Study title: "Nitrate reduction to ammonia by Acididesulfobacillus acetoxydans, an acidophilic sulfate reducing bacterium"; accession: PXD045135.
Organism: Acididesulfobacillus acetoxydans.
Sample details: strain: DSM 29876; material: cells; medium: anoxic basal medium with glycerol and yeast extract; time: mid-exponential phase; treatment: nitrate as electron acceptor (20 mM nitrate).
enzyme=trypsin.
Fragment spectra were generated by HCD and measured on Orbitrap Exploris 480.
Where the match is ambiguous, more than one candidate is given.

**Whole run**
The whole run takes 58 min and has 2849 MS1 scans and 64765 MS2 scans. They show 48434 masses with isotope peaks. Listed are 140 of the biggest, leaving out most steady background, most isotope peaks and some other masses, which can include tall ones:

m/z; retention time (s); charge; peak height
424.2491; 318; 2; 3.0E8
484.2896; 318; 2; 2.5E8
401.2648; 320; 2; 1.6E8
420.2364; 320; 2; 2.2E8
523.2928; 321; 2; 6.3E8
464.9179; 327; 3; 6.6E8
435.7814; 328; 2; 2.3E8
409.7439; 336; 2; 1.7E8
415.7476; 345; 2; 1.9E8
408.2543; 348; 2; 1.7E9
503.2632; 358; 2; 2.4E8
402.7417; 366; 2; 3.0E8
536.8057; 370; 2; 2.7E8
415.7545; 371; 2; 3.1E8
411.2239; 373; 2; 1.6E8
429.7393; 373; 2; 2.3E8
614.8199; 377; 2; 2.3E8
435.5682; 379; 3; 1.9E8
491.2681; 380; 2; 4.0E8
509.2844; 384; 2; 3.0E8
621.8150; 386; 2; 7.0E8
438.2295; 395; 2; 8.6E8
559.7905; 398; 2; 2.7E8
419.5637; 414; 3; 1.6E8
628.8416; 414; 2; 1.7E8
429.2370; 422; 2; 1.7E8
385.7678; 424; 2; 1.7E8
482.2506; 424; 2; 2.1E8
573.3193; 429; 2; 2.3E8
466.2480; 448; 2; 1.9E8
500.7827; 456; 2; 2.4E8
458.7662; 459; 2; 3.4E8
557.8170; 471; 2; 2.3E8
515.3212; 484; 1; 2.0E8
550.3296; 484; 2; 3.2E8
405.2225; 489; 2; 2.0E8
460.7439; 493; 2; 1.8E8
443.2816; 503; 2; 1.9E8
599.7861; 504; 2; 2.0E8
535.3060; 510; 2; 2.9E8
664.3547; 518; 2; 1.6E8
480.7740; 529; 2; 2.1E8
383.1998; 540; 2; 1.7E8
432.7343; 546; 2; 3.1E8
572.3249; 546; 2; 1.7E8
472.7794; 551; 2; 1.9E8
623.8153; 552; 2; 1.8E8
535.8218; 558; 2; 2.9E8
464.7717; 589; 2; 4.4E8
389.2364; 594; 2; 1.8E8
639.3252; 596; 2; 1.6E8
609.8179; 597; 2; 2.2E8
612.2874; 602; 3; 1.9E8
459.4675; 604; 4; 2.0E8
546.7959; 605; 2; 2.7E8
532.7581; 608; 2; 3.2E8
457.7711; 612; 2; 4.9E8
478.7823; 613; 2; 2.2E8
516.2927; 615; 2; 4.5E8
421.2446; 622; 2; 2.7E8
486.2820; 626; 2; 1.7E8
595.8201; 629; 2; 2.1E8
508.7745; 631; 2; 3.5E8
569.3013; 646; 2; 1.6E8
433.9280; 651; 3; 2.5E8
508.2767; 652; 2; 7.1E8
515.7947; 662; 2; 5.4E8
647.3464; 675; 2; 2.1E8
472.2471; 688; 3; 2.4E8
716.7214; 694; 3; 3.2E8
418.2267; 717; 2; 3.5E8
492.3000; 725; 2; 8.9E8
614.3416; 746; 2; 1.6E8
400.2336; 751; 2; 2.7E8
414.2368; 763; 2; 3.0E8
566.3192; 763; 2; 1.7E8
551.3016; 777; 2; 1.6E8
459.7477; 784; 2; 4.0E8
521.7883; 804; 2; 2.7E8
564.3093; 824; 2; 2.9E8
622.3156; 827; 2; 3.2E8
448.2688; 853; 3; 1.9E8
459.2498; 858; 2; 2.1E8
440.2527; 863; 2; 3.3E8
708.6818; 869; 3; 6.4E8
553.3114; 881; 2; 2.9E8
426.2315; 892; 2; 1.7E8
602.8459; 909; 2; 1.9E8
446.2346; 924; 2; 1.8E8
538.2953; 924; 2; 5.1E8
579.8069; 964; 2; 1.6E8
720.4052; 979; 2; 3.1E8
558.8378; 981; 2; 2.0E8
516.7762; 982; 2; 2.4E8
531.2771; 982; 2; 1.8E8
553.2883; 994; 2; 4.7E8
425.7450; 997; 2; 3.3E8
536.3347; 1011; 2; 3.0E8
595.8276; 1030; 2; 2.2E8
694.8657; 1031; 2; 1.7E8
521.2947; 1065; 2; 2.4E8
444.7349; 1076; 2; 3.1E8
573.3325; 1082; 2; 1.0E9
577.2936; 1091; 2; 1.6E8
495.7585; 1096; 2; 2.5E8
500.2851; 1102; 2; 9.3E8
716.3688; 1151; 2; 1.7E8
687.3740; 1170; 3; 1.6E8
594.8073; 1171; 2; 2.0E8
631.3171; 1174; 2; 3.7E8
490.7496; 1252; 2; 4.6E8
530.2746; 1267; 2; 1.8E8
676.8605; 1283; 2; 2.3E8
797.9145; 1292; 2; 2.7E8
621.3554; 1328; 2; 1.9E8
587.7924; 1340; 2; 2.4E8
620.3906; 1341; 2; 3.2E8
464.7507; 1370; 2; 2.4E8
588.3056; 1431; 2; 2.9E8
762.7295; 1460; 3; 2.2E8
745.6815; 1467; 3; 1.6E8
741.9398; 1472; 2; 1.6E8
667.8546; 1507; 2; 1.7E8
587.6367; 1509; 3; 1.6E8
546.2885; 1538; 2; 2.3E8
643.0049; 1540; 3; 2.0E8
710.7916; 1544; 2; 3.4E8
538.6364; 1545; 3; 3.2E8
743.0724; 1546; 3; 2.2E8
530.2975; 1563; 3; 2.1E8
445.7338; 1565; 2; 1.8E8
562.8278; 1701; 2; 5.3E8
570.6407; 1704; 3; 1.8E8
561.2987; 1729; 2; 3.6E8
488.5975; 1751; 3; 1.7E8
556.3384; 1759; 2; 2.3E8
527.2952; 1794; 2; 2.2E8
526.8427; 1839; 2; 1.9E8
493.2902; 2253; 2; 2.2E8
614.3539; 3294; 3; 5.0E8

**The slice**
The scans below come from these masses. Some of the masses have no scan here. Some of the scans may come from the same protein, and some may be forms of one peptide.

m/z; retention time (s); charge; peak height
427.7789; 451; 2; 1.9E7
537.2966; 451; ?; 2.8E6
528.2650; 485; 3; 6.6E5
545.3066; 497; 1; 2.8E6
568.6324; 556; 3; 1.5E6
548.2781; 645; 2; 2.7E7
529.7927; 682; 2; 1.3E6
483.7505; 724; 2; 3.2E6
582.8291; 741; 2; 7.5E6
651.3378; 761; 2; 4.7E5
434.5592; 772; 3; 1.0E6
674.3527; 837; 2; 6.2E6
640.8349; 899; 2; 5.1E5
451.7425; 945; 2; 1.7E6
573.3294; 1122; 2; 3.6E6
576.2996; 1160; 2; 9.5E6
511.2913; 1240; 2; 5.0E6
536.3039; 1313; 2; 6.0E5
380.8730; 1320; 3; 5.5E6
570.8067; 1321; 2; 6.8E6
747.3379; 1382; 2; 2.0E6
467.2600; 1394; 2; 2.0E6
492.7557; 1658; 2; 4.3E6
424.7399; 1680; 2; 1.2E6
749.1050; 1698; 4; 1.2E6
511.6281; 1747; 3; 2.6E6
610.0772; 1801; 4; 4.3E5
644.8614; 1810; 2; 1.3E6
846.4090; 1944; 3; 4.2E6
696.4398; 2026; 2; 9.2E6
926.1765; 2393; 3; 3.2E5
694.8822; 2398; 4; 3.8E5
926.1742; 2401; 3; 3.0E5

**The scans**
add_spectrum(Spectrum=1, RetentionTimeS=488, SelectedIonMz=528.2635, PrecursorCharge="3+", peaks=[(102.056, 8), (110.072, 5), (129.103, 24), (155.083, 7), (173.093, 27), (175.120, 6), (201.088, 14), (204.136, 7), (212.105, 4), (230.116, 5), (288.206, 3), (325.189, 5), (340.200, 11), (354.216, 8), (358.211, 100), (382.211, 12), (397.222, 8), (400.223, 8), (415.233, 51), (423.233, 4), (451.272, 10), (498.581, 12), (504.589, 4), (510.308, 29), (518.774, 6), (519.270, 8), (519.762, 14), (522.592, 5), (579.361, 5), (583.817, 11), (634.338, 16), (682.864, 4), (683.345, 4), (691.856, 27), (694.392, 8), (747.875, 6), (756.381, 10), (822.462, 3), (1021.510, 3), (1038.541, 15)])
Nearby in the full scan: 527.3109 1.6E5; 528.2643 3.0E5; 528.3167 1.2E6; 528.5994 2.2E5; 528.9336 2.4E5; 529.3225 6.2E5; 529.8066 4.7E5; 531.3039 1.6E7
Match: AEDTKSEQDKYLR (almost certain)
From: Heat shock hsp20 proteins family profile (DEACI_2834, A0A8S0WZT9)
Matched peaks: 175.120: y1 +R, 288.206: y2 +L, 451.272: y3 +Y, 579.361: y4 +K, 694.392: y5 +D, 822.462: y6 +Q, 1038.541: y8 +SE, 519.762: y8(2+), 583.817: y9(2+) +K, 634.338: y10(2+) +T, 423.233: y10(3+), 691.856: y11(2+) +D, 756.381: y12(2+) +E, 504.589: y12(3+), 201.088: b2 +AE, 1021.510: y8-NH3, 683.345: y11-NH3(2+), 747.875: y12-NH3(2+), 173.093: a2, 522.592: precursor-NH3(3+), 102.056: imm E

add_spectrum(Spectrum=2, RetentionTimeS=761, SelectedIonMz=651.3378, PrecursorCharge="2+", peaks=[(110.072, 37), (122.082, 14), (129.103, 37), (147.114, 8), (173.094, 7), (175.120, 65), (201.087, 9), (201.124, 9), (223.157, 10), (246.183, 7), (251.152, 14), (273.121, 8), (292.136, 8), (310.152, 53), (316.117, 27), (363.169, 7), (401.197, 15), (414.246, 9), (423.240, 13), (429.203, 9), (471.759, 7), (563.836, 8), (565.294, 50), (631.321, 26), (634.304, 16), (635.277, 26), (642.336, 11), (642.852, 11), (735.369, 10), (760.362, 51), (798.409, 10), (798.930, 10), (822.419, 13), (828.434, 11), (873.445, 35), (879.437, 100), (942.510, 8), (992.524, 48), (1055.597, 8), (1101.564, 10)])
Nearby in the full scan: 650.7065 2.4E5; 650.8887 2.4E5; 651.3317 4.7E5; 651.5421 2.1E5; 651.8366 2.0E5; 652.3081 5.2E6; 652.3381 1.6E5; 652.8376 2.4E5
Match: TAHLGSFSSPAAR (almost certain)
From: ABC transporter (DEACI_0591, A0A8S0Y1T7)
Matched peaks: 175.120: y1 +R, 414.246: y4 +PAA, 735.369: y7 +FSS, 822.419: y8 +S, 879.437: y9 +G, 992.524: y10 +L, 565.294: y11(2+) +H, 173.094: b2 +TA, 310.152: b3 +H, 423.240: b4 +L, 401.197: b8(2+), 292.136: b3-H2O, 642.336: precursor-H2O(2+), 223.157: int. HL-CO, 251.152: int. HL, 110.072: imm H
Probable co-eluting peptide: AEDIIESGQSPR (2+), giving 201.087: b2, 316.117: b3, 429.203: b4, 631.321: y6, 760.362: y7, 873.445: y8, 1101.564: y10

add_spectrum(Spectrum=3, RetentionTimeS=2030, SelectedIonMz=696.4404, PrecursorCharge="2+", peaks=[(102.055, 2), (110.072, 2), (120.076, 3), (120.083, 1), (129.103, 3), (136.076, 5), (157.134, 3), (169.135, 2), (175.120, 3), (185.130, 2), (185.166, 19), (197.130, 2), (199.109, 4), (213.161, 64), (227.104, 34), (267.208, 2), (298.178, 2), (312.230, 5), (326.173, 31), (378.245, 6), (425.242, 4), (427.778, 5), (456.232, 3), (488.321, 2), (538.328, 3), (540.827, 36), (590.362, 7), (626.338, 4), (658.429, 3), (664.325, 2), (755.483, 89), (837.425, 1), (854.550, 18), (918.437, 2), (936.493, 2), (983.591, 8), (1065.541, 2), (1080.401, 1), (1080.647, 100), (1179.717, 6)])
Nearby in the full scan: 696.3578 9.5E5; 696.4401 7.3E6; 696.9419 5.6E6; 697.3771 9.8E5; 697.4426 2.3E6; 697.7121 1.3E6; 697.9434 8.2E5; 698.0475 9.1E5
Match: VLVPEVPGLIVTR (almost certain)
From: HPr kinase/phosphorylase (hprK, A0A8S0Y2Z1)
Matched peaks: 175.120: y1 +R, 488.321: y4 +IVT, 658.429: y6 +GL, 755.483: y7 +P, 378.245: y7(2+), 854.550: y8 +V, 427.778: y8(2+), 983.591: y9 +E, 1080.647: y10 +P, 540.827: y10(2+), 1179.717: y11 +V, 590.362: y11(2+), 213.161: b2 +VL, 312.230: b3 +V, 538.328: b5 +PE, 185.166: a2, 169.135: int. VP-CO, 197.130: int. VP, 199.109: int. PE-CO, 227.104: int. PE, 326.173: int. VPE, 425.242: int. VPEV, 102.055: imm E

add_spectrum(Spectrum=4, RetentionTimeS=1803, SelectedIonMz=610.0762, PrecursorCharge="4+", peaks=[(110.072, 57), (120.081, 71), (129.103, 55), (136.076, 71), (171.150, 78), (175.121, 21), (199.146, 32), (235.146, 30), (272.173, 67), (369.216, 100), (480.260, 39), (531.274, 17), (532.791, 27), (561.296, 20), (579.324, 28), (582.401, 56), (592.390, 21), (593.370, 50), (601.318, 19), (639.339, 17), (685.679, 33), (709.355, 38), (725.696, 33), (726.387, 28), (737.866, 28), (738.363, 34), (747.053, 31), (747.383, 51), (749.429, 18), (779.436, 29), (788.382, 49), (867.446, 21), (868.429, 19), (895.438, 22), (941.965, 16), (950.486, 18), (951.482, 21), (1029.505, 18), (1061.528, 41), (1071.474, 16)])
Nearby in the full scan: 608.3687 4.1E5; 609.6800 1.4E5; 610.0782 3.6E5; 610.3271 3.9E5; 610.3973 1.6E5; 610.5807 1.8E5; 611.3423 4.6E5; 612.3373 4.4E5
Match: VVLAHQTLTGGDAIGHDILGMYR (almost certain)
From: Glycosyl transferase, family 1 (DEACI_0196, A0A8S0X2X4)
Matched peaks: 175.121: y1 +R, 639.339: y5, 867.446: y7 +DI, 1061.528: y9 +GH, 531.274: y9(2+), 709.355: y13(2+), 737.866: y14(2+) +G, 788.382: y15(2+) +T, 685.679: y19(3+), 747.053: y21(3+) +LA, 199.146: b2 +VV, 749.429: b7, 950.486: y18-H2O(2+), 171.150: a2, 480.260: int. HQTL, 110.072: imm H, 136.076: imm Y, 738.363: y14(2+) 13C, 747.383: y21(3+) 13C

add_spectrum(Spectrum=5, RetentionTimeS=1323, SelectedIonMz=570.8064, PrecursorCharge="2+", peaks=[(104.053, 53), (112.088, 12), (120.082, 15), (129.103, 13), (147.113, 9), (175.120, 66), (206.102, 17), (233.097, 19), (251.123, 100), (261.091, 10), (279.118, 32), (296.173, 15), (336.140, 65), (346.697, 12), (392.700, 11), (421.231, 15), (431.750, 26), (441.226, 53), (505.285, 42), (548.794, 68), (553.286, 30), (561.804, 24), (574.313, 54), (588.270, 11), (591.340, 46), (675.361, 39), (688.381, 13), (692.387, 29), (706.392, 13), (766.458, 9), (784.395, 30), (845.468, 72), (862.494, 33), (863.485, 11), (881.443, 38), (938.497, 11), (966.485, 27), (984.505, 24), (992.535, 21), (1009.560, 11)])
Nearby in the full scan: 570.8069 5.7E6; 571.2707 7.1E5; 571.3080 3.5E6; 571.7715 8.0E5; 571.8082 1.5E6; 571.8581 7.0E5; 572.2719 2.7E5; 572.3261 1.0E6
Match: MFGLTPYRR (almost certain)
From: Heat shock hsp20 proteins family profile (DEACI_2834, A0A8S0WZT9)
Matched peaks: 175.120: y1 +R, 591.340: y4 +PYR, 296.173: y4(2+), 692.387: y5 +T, 346.697: y5(2+), 862.494: y7 +GL, 431.750: y7(2+), 1009.560: y8 +F, 505.285: y8(2+), 279.118: b2 +MF, 336.140: b3 +G, 966.485: b8, 574.313: y4-NH3, 675.361: y5-NH3, 845.468: y7-NH3, 992.535: y8-NH3, 251.123: a2, 938.497: a8, 561.804: precursor-H2O(2+), 104.053: imm M, 112.088: imm R-NH3, 120.082: imm F

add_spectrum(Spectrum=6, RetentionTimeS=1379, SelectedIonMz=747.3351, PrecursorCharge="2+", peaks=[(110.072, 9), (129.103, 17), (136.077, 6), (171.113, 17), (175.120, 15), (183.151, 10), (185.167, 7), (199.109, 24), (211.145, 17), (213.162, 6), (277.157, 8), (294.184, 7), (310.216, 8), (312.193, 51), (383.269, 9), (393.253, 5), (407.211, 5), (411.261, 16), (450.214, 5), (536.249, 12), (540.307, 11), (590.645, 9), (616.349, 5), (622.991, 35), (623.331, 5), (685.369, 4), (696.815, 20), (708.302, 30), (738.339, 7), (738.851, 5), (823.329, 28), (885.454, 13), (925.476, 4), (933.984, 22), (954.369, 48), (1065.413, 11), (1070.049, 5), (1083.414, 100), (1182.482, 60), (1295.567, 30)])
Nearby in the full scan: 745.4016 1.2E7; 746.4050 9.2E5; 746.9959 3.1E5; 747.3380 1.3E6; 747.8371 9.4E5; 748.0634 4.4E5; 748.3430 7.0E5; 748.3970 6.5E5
Match: TPLVEMDGDEMTR (almost certain)
From: Isocitrate dehydrogenase [NADP] (DEACI_0879, A0A8S0XVD0)
Matched peaks: 175.120: y1 +R, 407.211: y3 +MT, 536.249: y4 +E, 708.302: y6 +GD, 823.329: y7 +D, 954.369: y8 +M, 1083.414: y9 +E, 1182.482: y10 +V, 1295.567: y11 +L, 696.815: y12(2+) +P, 199.109: b2 +TP, 312.193: b3 +L, 411.261: b4 +V, 540.307: b5 +E, 1065.413: y9-H2O, 294.184: b3-H2O, 393.253: b4-H2O, 171.113: a2, 383.269: a4, 738.339: precursor-H2O(2+), 183.151: int. PL-CO, 185.167: int. LV-CO, 211.145: int. PL, 213.162: int. LV, 310.216: int. PLV

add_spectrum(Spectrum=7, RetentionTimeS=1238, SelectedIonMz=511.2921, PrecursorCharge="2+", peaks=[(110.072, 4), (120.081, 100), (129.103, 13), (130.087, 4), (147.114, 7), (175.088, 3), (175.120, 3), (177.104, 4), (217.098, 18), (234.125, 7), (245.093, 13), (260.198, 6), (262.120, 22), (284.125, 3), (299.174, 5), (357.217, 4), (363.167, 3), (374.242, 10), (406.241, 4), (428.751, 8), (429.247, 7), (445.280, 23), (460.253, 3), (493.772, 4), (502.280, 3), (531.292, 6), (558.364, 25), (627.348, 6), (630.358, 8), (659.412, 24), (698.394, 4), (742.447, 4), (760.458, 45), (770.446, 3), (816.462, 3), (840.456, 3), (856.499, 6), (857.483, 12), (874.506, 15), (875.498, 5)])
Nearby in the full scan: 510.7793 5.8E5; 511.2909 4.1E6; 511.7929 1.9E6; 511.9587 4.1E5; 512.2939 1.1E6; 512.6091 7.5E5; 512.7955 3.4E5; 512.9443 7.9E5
Match: FNTTLANLK (almost certain)
From: ABC transporter (DEACI_0418, A0A8S0WED2)
Matched peaks: 147.114: y1 +K, 260.198: y2 +L, 374.242: y3 +N, 445.280: y4 +A, 558.364: y5 +L, 659.412: y6 +T, 760.458: y7 +T, 874.506: y8 +N, 262.120: b2 +FN, 363.167: b3 +T, 129.103: y1-H2O, 130.087: y1-NH3, 357.217: y3-NH3, 742.447: y7-H2O, 856.499: y8-H2O, 857.483: y8-NH3, 428.751: y8-H2O(2+), 429.247: y8-NH3(2+), 245.093: b2-NH3, 234.125: a2, 502.280: precursor-H2O(2+), 299.174: int. LAN, 120.081: imm F
Probable co-eluting peptide: GFSVVAGEVR (2+), giving 175.120: y1, 460.253: y4, 531.292: y5, 630.358: y6, 816.462: y8

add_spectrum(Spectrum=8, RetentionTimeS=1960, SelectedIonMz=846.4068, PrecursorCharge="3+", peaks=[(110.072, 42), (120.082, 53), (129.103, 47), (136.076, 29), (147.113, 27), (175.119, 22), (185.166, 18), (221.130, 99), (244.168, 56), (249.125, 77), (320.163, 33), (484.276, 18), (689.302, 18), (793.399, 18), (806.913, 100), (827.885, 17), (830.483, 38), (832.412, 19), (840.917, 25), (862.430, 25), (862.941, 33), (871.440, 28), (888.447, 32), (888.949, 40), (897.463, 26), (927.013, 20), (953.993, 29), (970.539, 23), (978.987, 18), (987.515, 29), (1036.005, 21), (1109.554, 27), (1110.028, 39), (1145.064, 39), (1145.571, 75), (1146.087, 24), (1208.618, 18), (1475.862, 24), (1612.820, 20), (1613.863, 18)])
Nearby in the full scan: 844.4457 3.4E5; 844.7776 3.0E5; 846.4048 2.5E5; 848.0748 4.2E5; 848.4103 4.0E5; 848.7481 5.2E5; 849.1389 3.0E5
Match: TFAFDDVEPEQISAHYENGVLR (highly likely)
From: Heat shock hsp20 proteins family profile (DEACI_2834, A0A8S0WZT9)
Matched peaks: 175.119: y1 +R, 987.515: y8, 1145.571: y10 +SA, 1612.820: y14, 806.913: y14(2+), 871.440: y15(2+) +E, 1036.005: y18(2+) +DDV, 1109.554: y19(2+) +F, 1145.064: y20(2+) +A, 249.125: b2 +TF, 320.163: b3 +A, 862.430: y15-H2O(2+), 221.130: a2, 110.072: imm H, 120.082: imm F, 136.076: imm Y

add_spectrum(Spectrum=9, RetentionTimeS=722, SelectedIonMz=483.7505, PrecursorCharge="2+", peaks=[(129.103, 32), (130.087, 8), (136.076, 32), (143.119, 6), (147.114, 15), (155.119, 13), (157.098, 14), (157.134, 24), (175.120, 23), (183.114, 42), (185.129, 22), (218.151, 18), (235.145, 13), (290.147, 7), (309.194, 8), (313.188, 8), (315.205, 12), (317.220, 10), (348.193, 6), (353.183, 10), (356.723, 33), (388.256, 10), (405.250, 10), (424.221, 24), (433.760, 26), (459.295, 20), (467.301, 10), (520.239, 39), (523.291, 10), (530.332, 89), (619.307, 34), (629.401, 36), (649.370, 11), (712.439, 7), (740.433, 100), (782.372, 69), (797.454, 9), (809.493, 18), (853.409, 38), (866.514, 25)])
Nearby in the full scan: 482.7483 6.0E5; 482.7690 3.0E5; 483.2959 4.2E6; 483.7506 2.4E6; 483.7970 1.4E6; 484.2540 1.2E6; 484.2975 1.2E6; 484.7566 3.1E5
Match: IAYVTEDR (almost certain)
From: ABC transporter (DEACI_0418, A0A8S0WED2)
Matched peaks: 175.120: y1 +R, 290.147: y2 +D, 520.239: y4 +TE, 619.307: y5 +V, 782.372: y6 +Y, 853.409: y7 +A, 185.129: b2 +IA, 348.193: b3 +Y, 157.134: a2, 136.076: imm Y

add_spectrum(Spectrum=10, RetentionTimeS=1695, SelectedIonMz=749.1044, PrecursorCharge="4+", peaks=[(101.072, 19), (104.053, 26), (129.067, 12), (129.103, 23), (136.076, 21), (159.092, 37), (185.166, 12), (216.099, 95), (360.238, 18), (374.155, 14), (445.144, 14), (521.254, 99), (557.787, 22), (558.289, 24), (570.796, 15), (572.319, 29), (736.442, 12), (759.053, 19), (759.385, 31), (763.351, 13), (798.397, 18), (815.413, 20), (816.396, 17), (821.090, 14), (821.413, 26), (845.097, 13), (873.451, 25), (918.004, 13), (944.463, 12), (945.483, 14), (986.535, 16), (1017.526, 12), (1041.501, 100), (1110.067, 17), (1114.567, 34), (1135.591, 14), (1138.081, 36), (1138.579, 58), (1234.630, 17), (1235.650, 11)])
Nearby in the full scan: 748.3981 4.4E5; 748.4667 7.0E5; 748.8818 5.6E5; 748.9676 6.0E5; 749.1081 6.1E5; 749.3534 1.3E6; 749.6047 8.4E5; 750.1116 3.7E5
Match: TNMDAWGGSALTDKYLEVPENEPDKGR (highly likely)
From: 7-cyano-7-deazaguanine synthase (queC, A0A8S0XY03)
Matched peaks: 360.238: y3 +KGR, 159.092: y4(3+) +D, 572.319: y5 +P, 815.413: y7 +NE, 944.463: y8 +E, 1041.501: y9 +P, 521.254: y9(2+), 570.796: y10(2+) +V, 945.483: y16(2+), 1138.081: y21(2+), 759.053: y21(3+), 821.090: y22(3+) +W, 216.099: b2 +TN, 798.397: y7-NH3, 445.144: b4-NH3, 104.053: imm M, 136.076: imm Y, 759.385: y21(3+) 13C, 1138.579: y21(2+) 13C

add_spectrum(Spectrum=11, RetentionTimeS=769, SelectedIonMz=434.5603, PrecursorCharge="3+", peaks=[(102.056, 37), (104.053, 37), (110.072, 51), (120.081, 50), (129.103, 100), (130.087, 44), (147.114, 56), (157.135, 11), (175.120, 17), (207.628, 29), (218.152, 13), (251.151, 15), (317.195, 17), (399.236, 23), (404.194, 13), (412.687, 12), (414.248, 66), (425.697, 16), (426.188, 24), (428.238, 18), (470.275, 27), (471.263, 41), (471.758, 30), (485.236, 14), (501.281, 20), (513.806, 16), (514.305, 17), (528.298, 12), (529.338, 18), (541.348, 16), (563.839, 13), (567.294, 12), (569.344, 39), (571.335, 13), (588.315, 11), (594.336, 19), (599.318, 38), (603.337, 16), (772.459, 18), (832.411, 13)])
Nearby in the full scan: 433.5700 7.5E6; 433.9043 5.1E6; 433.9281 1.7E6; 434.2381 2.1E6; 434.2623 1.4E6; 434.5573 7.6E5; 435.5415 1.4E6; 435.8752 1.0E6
Match: TAHLGSFSSPAAR (almost certain)
From: ABC transporter (DEACI_0591, A0A8S0Y1T7)
Matched peaks: 175.120: y1 +R, 317.195: y3 +AA, 414.248: y4 +P, 207.628: y4(2+), 501.281: y5 +S, 588.315: y6 +S, 567.294: b6, 110.072: imm H, 120.081: imm F
Probable co-eluting peptide: RLEAEMTHLAK (3+), giving 147.114: y1, 218.152: y2, 399.236: b3, 470.275: b4, 569.344: y5, 599.318: b5

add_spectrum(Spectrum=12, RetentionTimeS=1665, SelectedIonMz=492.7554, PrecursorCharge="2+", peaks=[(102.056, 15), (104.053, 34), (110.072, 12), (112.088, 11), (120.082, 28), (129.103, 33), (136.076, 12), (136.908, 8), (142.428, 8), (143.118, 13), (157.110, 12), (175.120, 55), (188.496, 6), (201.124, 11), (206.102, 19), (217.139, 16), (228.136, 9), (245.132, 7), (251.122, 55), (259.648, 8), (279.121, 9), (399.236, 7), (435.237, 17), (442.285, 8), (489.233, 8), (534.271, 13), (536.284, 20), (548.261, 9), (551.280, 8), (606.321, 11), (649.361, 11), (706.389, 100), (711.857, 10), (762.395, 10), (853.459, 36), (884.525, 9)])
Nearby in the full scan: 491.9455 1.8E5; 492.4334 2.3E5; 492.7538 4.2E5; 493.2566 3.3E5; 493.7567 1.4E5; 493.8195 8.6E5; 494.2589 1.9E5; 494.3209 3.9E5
Against scan 5, this peptide measures about 156.10 Da lighter. The peaks in common include scan 5's b2 and y1. Shifted by that mass: that scan's y4 to 435.237 (y3 here), y5 to 536.284 (y4 here), y7 to 706.389 (y6 here), y8 to 853.459 (y7 here).
Match: MFGLTPYR (almost certain)
From: Heat shock hsp20 proteins family profile (DEACI_2834, A0A8S0WZT9)
Matched peaks: 175.120: y1 +R, 435.237: y3 +PY, 536.284: y4 +T, 649.361: y5 +L, 706.389: y6 +G, 853.459: y7 +F, 279.121: b2 +MF, 157.110: y1-H2O, 251.122: a2, 104.053: imm M, 112.088: imm R-NH3, 120.082: imm F, 136.076: imm Y

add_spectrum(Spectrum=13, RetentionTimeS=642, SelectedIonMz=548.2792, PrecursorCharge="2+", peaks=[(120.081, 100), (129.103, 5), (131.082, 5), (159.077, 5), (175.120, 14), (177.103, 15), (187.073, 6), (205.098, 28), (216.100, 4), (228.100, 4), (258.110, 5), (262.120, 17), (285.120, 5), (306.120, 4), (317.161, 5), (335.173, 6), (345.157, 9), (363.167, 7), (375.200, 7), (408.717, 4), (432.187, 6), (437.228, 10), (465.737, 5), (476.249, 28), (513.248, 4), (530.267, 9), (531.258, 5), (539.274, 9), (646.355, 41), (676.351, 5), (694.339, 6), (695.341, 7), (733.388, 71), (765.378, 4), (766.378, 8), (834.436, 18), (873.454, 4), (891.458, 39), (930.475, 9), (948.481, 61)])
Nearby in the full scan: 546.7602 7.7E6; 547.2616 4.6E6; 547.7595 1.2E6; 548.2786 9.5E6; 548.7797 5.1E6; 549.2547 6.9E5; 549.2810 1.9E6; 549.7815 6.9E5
Match: FGGTSVATAER (almost certain)
From: Aspartokinase (DEACI_0976, A0A8S0X0D5)
Matched peaks: 175.120: y1 +R, 375.200: y3 +AE, 476.249: y4 +T, 646.355: y6 +VA, 733.388: y7 +S, 834.436: y8 +T, 891.458: y9 +G, 948.481: y10 +G, 205.098: b2 +FG, 262.120: b3 +G, 363.167: b4 +T, 408.717: y8-H2O(2+), 873.454: y9-H2O, 437.228: y9-H2O(2+), 930.475: y10-H2O, 465.737: y10-H2O(2+), 345.157: b4-H2O, 432.187: b5-H2O, 531.258: b6-H2O, 177.103: a2, 335.173: a4, 539.274: precursor-H2O(2+), 131.082: int. GT-CO, 159.077: int. GT, 216.100: int. GGT, 120.081: imm F

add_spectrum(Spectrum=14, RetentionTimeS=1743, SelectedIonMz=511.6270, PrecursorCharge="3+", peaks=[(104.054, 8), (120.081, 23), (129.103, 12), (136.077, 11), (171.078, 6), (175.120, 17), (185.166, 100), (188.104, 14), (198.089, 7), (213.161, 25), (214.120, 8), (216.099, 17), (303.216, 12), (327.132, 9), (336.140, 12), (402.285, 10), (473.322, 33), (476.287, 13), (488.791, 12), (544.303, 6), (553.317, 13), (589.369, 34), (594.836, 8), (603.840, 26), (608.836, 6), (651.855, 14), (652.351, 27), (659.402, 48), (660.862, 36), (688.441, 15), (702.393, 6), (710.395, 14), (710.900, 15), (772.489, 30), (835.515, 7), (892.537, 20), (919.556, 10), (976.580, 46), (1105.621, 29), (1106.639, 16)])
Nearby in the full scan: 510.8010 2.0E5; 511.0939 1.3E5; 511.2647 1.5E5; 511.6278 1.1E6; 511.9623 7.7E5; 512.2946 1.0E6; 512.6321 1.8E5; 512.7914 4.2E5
Match: IVNTEGFLWAVKR (almost certain)
From: Isocitrate dehydrogenase [NADP] (DEACI_0879, A0A8S0XVD0)
Matched peaks: 175.120: y1 +R, 303.216: y2 +K, 402.285: y3 +V, 473.322: y4 +A, 659.402: y5 +W, 772.489: y6 +L, 919.556: y7 +F, 976.580: y8 +G, 488.791: y8(2+), 1105.621: y9 +E, 553.317: y9(2+), 603.840: y10(2+) +T, 660.862: y11(2+) +N, 710.395: y12(2+) +V, 213.161: b2 +IV, 594.836: y10-H2O(2+), 651.855: y11-H2O(2+), 652.351: y11-NH3(2+), 185.166: a2, 188.104: int. NT-CO, 198.089: int. NT-H2O, 214.120: int. VN, 216.099: int. NT, 120.081: imm F, 710.900: y12(2+) 13C
Probable co-eluting peptide: MGFVIITSR (2+), giving 336.140: b3, 476.287: y4, 589.369: y5, 688.441: y6, 835.515: y7, 892.537: y8

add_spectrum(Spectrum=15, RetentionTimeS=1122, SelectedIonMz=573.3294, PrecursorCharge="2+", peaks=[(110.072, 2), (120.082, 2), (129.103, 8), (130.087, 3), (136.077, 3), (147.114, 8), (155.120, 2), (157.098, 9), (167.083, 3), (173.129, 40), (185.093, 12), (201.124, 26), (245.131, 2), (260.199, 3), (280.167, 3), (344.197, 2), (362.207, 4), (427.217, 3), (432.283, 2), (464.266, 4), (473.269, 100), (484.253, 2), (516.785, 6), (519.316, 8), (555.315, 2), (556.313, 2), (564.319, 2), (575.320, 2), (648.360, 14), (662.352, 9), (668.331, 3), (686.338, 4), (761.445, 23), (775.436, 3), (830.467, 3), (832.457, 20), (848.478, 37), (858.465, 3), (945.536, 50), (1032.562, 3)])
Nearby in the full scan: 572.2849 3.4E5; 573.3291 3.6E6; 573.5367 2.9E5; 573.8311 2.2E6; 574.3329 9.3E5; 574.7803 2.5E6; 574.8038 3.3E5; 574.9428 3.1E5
Match: LSPSLESTALK (almost certain)
From: NTP pyrophosphohydrolase MazG, putative catalytic core (DEACI_2841, A0A8S0X6B9)
Matched peaks: 147.114: y1 +K, 260.199: y2 +L, 432.283: y4 +TA, 519.316: y5 +S, 648.360: y6 +E, 761.445: y7 +L, 848.478: y8 +S, 945.536: y9 +P, 473.269: y9(2+), 1032.562: y10 +S, 516.785: y10(2+), 201.124: b2 +LS, 129.103: y1-H2O, 130.087: y1-NH3, 830.467: y8-H2O, 464.266: y9-H2O(2+), 280.167: b3-H2O, 173.129: a2, 564.319: precursor-H2O(2+), 157.098: int. SP-CO, 167.083: int. SP-H2O, 185.093: int. SP
Probable co-eluting peptide: TVLGLSNVSQK (2+), giving 362.207: y3, 575.320: y5, 662.352: y6, 775.436: y7, 832.457: y8

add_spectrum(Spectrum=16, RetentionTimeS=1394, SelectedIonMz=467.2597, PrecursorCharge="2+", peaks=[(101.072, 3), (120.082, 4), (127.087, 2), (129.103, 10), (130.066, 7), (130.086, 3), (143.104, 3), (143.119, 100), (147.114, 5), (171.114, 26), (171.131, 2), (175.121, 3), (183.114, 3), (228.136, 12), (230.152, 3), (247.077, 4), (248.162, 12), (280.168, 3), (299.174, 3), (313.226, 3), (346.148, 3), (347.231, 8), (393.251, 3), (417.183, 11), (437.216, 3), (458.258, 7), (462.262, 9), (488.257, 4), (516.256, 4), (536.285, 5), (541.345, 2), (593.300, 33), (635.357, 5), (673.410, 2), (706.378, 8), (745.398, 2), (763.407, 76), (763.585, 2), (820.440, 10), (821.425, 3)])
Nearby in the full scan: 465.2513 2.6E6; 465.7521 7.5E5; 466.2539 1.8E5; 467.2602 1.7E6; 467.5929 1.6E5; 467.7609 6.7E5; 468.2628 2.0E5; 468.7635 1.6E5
Match: GLGIMDVTK (almost certain)
From: HPr kinase/phosphorylase (hprK, A0A8S0Y2Z1)
Matched peaks: 147.114: y1 +K, 248.162: y2 +T, 347.231: y3 +V, 462.262: y4 +D, 593.300: y5 +M, 706.378: y6 +I, 763.407: y7 +G, 171.114: b2 +GL, 228.136: b3 +G, 129.103: y1-H2O, 130.086: y1-NH3, 230.152: y2-H2O, 745.398: y7-H2O, 143.119: a2, 458.258: precursor-H2O(2+), 247.077: int. MD, 346.148: int. MDV, 417.183: int. GIMD

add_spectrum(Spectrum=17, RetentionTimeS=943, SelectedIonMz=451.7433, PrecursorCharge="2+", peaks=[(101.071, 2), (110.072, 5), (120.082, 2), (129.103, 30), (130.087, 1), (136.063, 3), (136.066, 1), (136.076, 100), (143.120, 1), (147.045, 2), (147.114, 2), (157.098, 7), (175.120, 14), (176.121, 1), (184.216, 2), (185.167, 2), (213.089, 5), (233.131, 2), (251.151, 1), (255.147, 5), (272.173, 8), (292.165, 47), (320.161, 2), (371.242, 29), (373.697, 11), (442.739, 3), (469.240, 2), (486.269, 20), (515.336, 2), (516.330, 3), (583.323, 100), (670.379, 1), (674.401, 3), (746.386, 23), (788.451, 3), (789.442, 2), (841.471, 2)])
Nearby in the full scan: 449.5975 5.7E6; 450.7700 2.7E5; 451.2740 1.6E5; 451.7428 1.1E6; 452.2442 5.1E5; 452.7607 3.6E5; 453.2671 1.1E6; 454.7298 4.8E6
Match: GVYPDVPR (almost certain)
From: Aspartokinase (DEACI_0976, A0A8S0X0D5)
Matched peaks: 175.120: y1 +R, 272.173: y2 +P, 371.242: y3 +V, 486.269: y4 +D, 583.323: y5 +P, 292.165: y5(2+), 746.386: y6 +Y, 373.697: y6(2+), 157.098: b2 +GV, 320.161: b3 +Y, 255.147: y2-NH3, 469.240: y4-NH3, 129.103: a2, 442.739: precursor-H2O(2+), 213.089: int. PD, 136.076: imm Y, 176.121: y1 13C

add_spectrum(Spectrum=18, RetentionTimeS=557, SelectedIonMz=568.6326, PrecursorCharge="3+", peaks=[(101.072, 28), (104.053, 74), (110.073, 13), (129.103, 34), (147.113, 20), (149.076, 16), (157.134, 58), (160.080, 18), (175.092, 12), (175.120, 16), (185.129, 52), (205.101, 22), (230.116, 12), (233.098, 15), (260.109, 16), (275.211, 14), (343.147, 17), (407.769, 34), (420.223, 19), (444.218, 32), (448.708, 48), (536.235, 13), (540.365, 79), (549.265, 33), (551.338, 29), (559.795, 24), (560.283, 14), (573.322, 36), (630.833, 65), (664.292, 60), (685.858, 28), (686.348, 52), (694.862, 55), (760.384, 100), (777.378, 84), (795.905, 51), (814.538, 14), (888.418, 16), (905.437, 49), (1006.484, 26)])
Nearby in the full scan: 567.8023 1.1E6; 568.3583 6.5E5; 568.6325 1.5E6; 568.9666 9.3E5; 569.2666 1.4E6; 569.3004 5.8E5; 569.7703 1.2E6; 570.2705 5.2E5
Match: LAMQDSEDVRGVQKK (almost certain)
From: Aspartokinase (DEACI_0976, A0A8S0X0D5)
Matched peaks: 147.113: y1 +K, 275.211: y2 +K, 814.538: y7, 407.769: y7(2+), 573.322: y10(2+) +SED, 630.833: y11(2+) +D, 694.862: y12(2+) +Q, 760.384: y13(2+) +M, 795.905: y14(2+) +A, 185.129: b2 +LA, 129.103: y1-H2O, 685.858: y12-H2O(2+), 686.348: y12-NH3(2+), 157.134: a2, 260.109: int. MQ, 101.072: imm Q, 104.053: imm M
Probable co-eluting peptide: MTQLDESSAR (2+), giving 175.120: y1, 233.098: b2, 420.223: y4, 549.265: y5, 664.292: y6, 777.378: y7, 905.437: y8, 1006.484: y9

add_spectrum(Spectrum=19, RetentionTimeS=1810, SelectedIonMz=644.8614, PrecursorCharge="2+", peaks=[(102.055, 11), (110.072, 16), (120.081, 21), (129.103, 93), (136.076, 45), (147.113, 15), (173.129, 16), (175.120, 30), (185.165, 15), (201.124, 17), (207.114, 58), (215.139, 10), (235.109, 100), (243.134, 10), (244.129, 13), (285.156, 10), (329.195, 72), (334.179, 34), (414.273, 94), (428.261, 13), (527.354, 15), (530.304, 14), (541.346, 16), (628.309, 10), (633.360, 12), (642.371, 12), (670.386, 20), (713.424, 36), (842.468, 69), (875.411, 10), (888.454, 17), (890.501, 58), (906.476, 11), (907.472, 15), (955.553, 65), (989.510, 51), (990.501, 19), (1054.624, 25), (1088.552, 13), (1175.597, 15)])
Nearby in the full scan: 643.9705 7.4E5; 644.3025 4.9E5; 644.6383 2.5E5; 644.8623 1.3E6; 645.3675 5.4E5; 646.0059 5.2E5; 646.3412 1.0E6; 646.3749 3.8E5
Match: AYVLEADIPGIK (almost certain)
From: Heat shock hsp20 proteins family profile (DEACI_2834, A0A8S0WZT9)
Matched peaks: 147.113: y1 +K, 414.273: y4 +PGI, 527.354: y5 +I, 713.424: y7 +AD, 842.468: y8 +E, 955.553: y9 +L, 1054.624: y10 +V, 235.109: b2 +AY, 334.179: b3 +V, 129.103: y1-H2O, 207.114: a2, 215.139: int. LE-CO, 243.134: int. LE, 102.055: imm E, 136.076: imm Y

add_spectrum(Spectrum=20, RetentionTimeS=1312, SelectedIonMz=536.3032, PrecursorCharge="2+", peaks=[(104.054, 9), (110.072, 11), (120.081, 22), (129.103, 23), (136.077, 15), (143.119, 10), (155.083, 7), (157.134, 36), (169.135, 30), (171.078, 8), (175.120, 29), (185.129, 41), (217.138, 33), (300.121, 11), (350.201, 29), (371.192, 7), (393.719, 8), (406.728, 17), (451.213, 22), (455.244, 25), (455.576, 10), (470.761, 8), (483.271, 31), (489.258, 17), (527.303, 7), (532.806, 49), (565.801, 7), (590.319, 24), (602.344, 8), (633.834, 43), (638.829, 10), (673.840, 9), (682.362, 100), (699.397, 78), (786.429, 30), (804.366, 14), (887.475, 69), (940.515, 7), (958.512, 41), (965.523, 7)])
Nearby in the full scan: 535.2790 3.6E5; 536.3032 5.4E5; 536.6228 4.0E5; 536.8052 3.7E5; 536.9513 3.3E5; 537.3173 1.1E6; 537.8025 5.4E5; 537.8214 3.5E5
Match: IATSPLWQR (almost certain)
From: ABC transporter (DEACI_3314, A0A8S0Y407)
Matched peaks: 175.120: y1 +R, 489.258: y3 +WQ, 602.344: y4 +L, 699.397: y5 +P, 350.201: y5(2+), 786.429: y6 +S, 393.719: y6(2+), 887.475: y7 +T, 958.512: y8 +A, 185.129: b2 +IA, 157.134: a2, 527.303: precursor-H2O(2+)

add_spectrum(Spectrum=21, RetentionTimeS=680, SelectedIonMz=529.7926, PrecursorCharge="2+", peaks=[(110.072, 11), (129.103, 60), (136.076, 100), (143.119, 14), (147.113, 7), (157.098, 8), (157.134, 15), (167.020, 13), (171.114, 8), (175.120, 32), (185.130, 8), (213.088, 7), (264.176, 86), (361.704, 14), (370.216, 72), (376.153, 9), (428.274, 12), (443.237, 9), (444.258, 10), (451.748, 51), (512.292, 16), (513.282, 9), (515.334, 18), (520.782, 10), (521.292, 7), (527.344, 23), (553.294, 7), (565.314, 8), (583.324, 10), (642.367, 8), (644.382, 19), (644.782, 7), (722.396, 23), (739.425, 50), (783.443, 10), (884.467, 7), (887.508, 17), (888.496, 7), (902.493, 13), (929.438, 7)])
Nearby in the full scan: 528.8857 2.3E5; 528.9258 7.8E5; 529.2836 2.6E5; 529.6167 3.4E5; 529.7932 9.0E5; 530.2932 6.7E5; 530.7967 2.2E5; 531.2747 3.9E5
Against scan 17, the neutral mass is about 156.10 Da heavier. The peaks in common include that scan's b2 and y1. Shifted by that mass, divided by the ion's charge: scan 17's y2 to 428.274 (y3 here), y3 to 527.344 (y4 here), y4 to 642.367 (y5 here), y5 to 739.425 (y6 here), y5(2+) to 370.216 (y6(2+) here).
Match: GVYPDVPRR (almost certain)
From: Aspartokinase (DEACI_0976, A0A8S0X0D5)
Matched peaks: 175.120: y1 +R, 428.274: y3 +PR, 527.344: y4 +V, 264.176: y4(2+), 642.367: y5 +D, 739.425: y6 +P, 370.216: y6(2+), 902.493: y7 +Y, 451.748: y7(2+), 157.098: b2 +GV, 884.467: b8, 722.396: y6-NH3, 361.704: y6-NH3(2+), 443.237: y7-NH3(2+), 129.103: a2, 213.088: int. PD, 376.153: int. YPD, 565.314: int. PDVPR, 136.076: imm Y

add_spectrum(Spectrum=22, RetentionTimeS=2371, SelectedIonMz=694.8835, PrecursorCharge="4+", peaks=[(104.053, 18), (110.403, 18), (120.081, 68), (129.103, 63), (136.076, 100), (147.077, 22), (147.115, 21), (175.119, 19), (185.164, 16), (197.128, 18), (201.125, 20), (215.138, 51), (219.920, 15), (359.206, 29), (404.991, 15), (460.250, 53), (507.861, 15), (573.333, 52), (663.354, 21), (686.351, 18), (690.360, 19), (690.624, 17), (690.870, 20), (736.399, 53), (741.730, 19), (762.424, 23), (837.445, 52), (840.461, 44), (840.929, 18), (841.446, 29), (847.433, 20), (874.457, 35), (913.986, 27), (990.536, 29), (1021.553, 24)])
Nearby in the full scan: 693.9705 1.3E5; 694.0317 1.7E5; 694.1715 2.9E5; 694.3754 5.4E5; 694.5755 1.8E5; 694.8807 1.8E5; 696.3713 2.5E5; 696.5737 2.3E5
Match: EITDPTLKRPSAELAGFLTYLTPSR (highly likely)
From: HPr kinase/phosphorylase (hprK, A0A8S0Y2Z1)
Matched peaks: 175.119: y1 +R, 359.206: y3 +PS, 460.250: y4 +T, 573.333: y5 +L, 736.399: y6 +Y, 837.445: y7 +T, 913.986: b17(2+), 215.138: a2, 690.624: precursor-NH3(4+), 120.081: imm F, 136.076: imm Y, 690.870: precursor-NH3(4+) 13C

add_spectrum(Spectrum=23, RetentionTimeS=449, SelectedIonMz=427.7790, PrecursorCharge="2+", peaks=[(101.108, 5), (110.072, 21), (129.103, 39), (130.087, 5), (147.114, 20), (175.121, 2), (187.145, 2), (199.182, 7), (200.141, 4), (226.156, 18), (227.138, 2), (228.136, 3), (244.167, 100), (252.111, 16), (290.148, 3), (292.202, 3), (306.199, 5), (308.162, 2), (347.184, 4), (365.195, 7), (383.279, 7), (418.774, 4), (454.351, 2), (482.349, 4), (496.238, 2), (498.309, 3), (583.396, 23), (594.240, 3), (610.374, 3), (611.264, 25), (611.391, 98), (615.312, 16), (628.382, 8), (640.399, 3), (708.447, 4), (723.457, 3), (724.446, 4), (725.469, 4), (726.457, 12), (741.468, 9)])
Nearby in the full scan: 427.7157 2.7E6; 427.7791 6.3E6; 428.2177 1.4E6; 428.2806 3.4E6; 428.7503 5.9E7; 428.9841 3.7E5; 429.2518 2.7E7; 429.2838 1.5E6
Match: IIRVEPK (almost certain)
From: Aspartokinase (DEACI_0976, A0A8S0X0D5)
Matched peaks: 147.114: y1 +K, 244.167: y2 +P, 628.382: y5 +RVE, 741.468: y6 +I, 383.279: b3 +IIR, 482.349: b4 +V, 611.391: b5 +E, 306.199: b5(2+), 708.447: b6 +P, 129.103: y1-H2O, 130.087: y1-NH3, 226.156: y2-H2O, 227.138: y2-NH3, 610.374: y5-H2O, 723.457: y6-H2O, 724.446: y6-NH3, 199.182: a2, 454.351: a4, 583.396: a5, 418.774: precursor-H2O(2+), 498.309: int. IRVE, 101.108: imm K

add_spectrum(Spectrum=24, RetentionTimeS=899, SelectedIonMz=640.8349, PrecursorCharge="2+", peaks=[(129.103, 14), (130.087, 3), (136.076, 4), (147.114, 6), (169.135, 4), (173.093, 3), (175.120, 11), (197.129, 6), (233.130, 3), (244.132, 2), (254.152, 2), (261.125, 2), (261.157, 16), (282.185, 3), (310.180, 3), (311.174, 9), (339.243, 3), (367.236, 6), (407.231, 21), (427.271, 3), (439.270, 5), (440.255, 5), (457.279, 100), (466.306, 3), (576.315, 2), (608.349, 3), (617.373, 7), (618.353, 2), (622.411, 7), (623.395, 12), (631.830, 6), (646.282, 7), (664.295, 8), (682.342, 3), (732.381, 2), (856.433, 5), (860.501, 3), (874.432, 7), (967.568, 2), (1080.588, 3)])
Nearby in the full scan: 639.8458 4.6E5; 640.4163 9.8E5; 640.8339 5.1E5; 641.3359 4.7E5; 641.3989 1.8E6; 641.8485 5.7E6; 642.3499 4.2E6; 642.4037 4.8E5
Match: EAGYKDPIPYK (almost certain)
From: 7-cyano-7-deazaguanine synthase (queC, A0A8S0XY03)
Matched peaks: 147.114: y1 +K, 310.180: y2 +Y, 407.231: y3 +P, 617.373: y5 +PI, 732.381: y6 +D, 860.501: y7 +K, 1080.588: y9 +GY, 576.315: y10(2+) +A, 664.295: b6, 874.432: b8 +PI, 129.103: y1-H2O, 130.087: y1-NH3, 646.282: b6-H2O, 856.433: b8-H2O, 173.093: a2, 631.830: precursor-H2O(2+), 136.076: imm Y

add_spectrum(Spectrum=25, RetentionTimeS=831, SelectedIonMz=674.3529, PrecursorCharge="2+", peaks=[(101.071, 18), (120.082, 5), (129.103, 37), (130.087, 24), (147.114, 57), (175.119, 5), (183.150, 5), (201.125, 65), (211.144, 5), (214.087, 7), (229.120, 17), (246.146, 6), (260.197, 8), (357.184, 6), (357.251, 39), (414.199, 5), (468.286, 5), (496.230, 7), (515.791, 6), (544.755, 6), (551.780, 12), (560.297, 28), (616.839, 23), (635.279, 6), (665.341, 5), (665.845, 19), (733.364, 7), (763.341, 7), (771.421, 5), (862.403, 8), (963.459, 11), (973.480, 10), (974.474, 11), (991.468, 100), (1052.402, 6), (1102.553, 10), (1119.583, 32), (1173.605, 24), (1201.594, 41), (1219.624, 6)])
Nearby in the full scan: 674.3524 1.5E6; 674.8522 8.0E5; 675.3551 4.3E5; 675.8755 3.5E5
Match: DIQGYREEPLK (almost certain)
From: DUF1847 domain-containing protein (DEACI_2565, A0A8S0WPG0)
Matched peaks: 147.114: y1 +K, 260.197: y2 +L, 357.251: y3 +P, 1119.583: y9, 560.297: y9(2+), 616.839: y10(2+) +I, 229.120: b2 +DI, 357.184: b3 +Q, 414.199: b4 +G, 733.364: b6 +YR, 862.403: b7 +E, 496.230: b8(2+) +E, 544.755: b9(2+) +P, 1201.594: b10 +L, 129.103: y1-H2O, 130.087: y1-NH3, 468.286: y4-H2O, 1102.553: y9-NH3, 551.780: y9-NH3(2+), 201.125: a2, 665.341: precursor-H2O(2+), 665.845: precursor-NH3(2+), 183.150: int. PL-CO, 211.144: int. PL, 101.071: imm Q

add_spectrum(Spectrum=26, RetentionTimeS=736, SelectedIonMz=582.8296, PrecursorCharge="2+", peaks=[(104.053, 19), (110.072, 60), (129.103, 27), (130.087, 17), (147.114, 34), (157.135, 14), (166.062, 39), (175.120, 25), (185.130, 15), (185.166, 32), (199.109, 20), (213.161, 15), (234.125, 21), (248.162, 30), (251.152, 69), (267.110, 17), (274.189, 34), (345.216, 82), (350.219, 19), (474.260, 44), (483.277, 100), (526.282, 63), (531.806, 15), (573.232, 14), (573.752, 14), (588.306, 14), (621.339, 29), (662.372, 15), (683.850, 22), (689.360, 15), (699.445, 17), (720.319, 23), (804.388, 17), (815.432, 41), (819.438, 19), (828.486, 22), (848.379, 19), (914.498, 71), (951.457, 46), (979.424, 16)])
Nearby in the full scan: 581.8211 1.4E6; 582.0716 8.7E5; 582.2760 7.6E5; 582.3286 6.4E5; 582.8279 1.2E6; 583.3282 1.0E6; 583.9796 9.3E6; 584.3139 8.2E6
Match: IHVNINPETK (almost certain)
From: ABC transporter (DEACI_0418, A0A8S0WED2)
Matched peaks: 147.114: y1 +K, 248.162: y2 +T, 474.260: y4 +PE, 588.306: y5 +N, 815.432: y7 +NI, 914.498: y8 +V, 526.282: y9(2+) +H, 251.152: b2 +IH, 350.219: b3 +V, 129.103: y1-H2O, 130.087: y1-NH3, 110.072: imm H
Probable co-eluting peptide: TPHEALGIPTK (2+), giving 199.109: b2, 345.216: y3, 699.445: y7, 819.438: b8, 828.486: y8

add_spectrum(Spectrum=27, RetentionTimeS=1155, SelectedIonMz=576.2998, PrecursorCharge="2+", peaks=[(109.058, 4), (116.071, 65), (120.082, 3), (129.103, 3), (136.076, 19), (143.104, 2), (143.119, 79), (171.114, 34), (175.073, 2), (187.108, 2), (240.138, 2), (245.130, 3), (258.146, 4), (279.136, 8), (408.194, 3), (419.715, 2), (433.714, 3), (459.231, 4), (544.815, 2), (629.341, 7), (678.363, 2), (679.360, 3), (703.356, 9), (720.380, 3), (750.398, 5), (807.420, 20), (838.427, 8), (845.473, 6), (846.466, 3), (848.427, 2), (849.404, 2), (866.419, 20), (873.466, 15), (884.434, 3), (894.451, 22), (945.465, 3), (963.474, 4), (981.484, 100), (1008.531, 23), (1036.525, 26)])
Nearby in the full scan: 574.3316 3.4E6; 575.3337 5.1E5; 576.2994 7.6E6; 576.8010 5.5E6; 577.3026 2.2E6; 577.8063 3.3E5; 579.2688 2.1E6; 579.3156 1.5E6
Match: AVSSGARPFYP (almost certain)
From: 7-cyano-7-deazaguanine synthase (queC, A0A8S0XY03)
Matched peaks: 116.071: y1 +P, 279.136: y2 +Y, 679.360: y5 +RPF, 750.398: y6 +A, 807.420: y7 +G, 894.451: y8 +S, 981.484: y9 +S, 171.114: b2 +AV, 258.146: b3 +S, 629.341: b7, 873.466: b9 +PF, 1036.525: b10 +Y, 408.194: y3-H2O, 963.474: y9-H2O, 240.138: b3-H2O, 143.119: a2, 845.473: a9, 1008.531: a10, 175.073: int. SS, 187.108: int. VS, 245.130: int. PF, 120.082: imm F, 136.076: imm Y

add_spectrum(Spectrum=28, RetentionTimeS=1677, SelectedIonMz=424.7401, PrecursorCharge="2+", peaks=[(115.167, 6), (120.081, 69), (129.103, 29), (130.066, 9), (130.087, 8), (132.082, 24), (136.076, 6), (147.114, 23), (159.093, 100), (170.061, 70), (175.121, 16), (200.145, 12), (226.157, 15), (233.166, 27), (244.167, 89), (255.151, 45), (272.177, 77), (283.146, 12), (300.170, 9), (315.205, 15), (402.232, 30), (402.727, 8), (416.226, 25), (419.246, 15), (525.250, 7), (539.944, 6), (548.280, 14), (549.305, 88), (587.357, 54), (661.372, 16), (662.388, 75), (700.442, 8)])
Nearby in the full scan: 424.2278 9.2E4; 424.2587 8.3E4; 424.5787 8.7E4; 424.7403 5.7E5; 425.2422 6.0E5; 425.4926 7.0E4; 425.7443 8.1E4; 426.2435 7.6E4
Match: WLFSAPK (almost certain)
From: ABC transporter (DEACI_0418, A0A8S0WED2)
Matched peaks: 147.114: y1 +K, 244.167: y2 +P, 315.205: y3 +A, 402.232: y4 +S, 549.305: y5 +F, 662.388: y6 +L, 300.170: b2 +WL, 129.103: y1-H2O, 130.087: y1-NH3, 226.157: y2-H2O, 272.177: a2, 419.246: a3, 416.226: precursor-NH3(2+), 120.081: imm F, 159.093: imm W

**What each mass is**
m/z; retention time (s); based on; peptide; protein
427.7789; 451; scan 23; IIRVEPK; Aspartokinase (A0A8S0X0D5)
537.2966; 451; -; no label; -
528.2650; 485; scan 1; AEDTKSEQDKYLR; Heat shock hsp20 proteins family profile (A0A8S0WZT9)
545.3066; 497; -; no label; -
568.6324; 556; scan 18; LAMQDSEDVRGVQKK; Aspartokinase (A0A8S0X0D5)
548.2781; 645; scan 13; FGGTSVATAER; Aspartokinase (A0A8S0X0D5)
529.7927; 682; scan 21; GVYPDVPRR; Aspartokinase (A0A8S0X0D5)
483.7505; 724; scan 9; IAYVTEDR; ABC transporter (A0A8S0WED2)
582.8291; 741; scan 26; IHVNINPETK; ABC transporter (A0A8S0WED2)
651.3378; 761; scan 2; TAHLGSFSSPAAR; ABC transporter (A0A8S0Y1T7)
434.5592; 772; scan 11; TAHLGSFSSPAAR; ABC transporter (A0A8S0Y1T7)
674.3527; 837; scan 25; DIQGYREEPLK; DUF1847 domain-containing protein (A0A8S0WPG0)
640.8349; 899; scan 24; EAGYKDPIPYK; queC
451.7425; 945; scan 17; GVYPDVPR; Aspartokinase (A0A8S0X0D5)
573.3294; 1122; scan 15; LSPSLESTALK; NTP pyrophosphohydrolase MazG, putative catalytic core (A0A8S0X6B9)
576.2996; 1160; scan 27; AVSSGARPFYP; queC
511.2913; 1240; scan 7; FNTTLANLK; ABC transporter (A0A8S0WED2)
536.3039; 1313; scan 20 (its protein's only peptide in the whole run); IATSPLWQR; ABC transporter (A0A8S0Y407) (rests on one peptide)
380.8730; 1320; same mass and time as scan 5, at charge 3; MFGLTPYRR; Heat shock hsp20 proteins family profile (A0A8S0WZT9)
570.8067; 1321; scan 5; MFGLTPYRR; Heat shock hsp20 proteins family profile (A0A8S0WZT9)
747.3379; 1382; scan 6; TPLVEMDGDEMTR; Isocitrate dehydrogenase [NADP] (A0A8S0XVD0)
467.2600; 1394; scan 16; GLGIMDVTK; hprK
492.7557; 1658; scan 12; MFGLTPYR; Heat shock hsp20 proteins family profile (A0A8S0WZT9)
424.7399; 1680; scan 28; WLFSAPK; ABC transporter (A0A8S0WED2)
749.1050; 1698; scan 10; TNMDAWGGSALTDKYLEVPENEPDKGR; queC
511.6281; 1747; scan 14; IVNTEGFLWAVKR; Isocitrate dehydrogenase [NADP] (A0A8S0XVD0)
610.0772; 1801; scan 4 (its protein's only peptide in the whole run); VVLAHQTLTGGDAIGHDILGMYR; Glycosyl transferase, family 1 (A0A8S0X2X4) (rests on one peptide)
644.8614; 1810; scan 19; AYVLEADIPGIK; Heat shock hsp20 proteins family profile (A0A8S0WZT9)
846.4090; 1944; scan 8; TFAFDDVEPEQISAHYENGVLR; Heat shock hsp20 proteins family profile (A0A8S0WZT9)
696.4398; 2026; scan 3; VLVPEVPGLIVTR; hprK
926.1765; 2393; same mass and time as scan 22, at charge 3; EITDPTLKRPSAELAGFLTYLTPSR; hprK
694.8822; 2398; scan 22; EITDPTLKRPSAELAGFLTYLTPSR; hprK
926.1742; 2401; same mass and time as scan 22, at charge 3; EITDPTLKRPSAELAGFLTYLTPSR; hprK

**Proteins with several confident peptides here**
- Scans 1, 5, 8, 12 and 19: 5 peptides of Heat shock hsp20 proteins family profile (DEACI_2834, A0A8S0WZT9). These scans cover residues 1-9, 54-65, 85-97 and 108-129 of its 147 residues.
- Scans 3, 16 and 22: 3 peptides of HPr kinase/phosphorylase (hprK, A0A8S0Y2Z1). These scans cover residues 25-49, 76-88 and 203-211 of its 287 residues.
- Scans 6 and 14: 2 peptides of Isocitrate dehydrogenase [NADP] (DEACI_0879, A0A8S0XVD0). These scans cover residues 8-20 and 384-396 of its 404 residues.
- Scans 7, 9, 26 and 28: 4 peptides of ABC transporter (DEACI_0418, A0A8S0WED2). These scans cover residues 133-142, 345-352, 365-373 and 424-430 of its 508 residues.
- Scans 10, 24 and 27: 3 peptides of 7-cyano-7-deazaguanine synthase (queC, A0A8S0XY03). These scans cover residues 66-92 and 216-237 of its 237 residues.
- Scans 13, 17, 18, 21 and 23: 5 peptides of Aspartokinase (DEACI_0976, A0A8S0X0D5). These scans cover residues 8-18, 61-69, 118-124 and 278-292 of its 408 residues.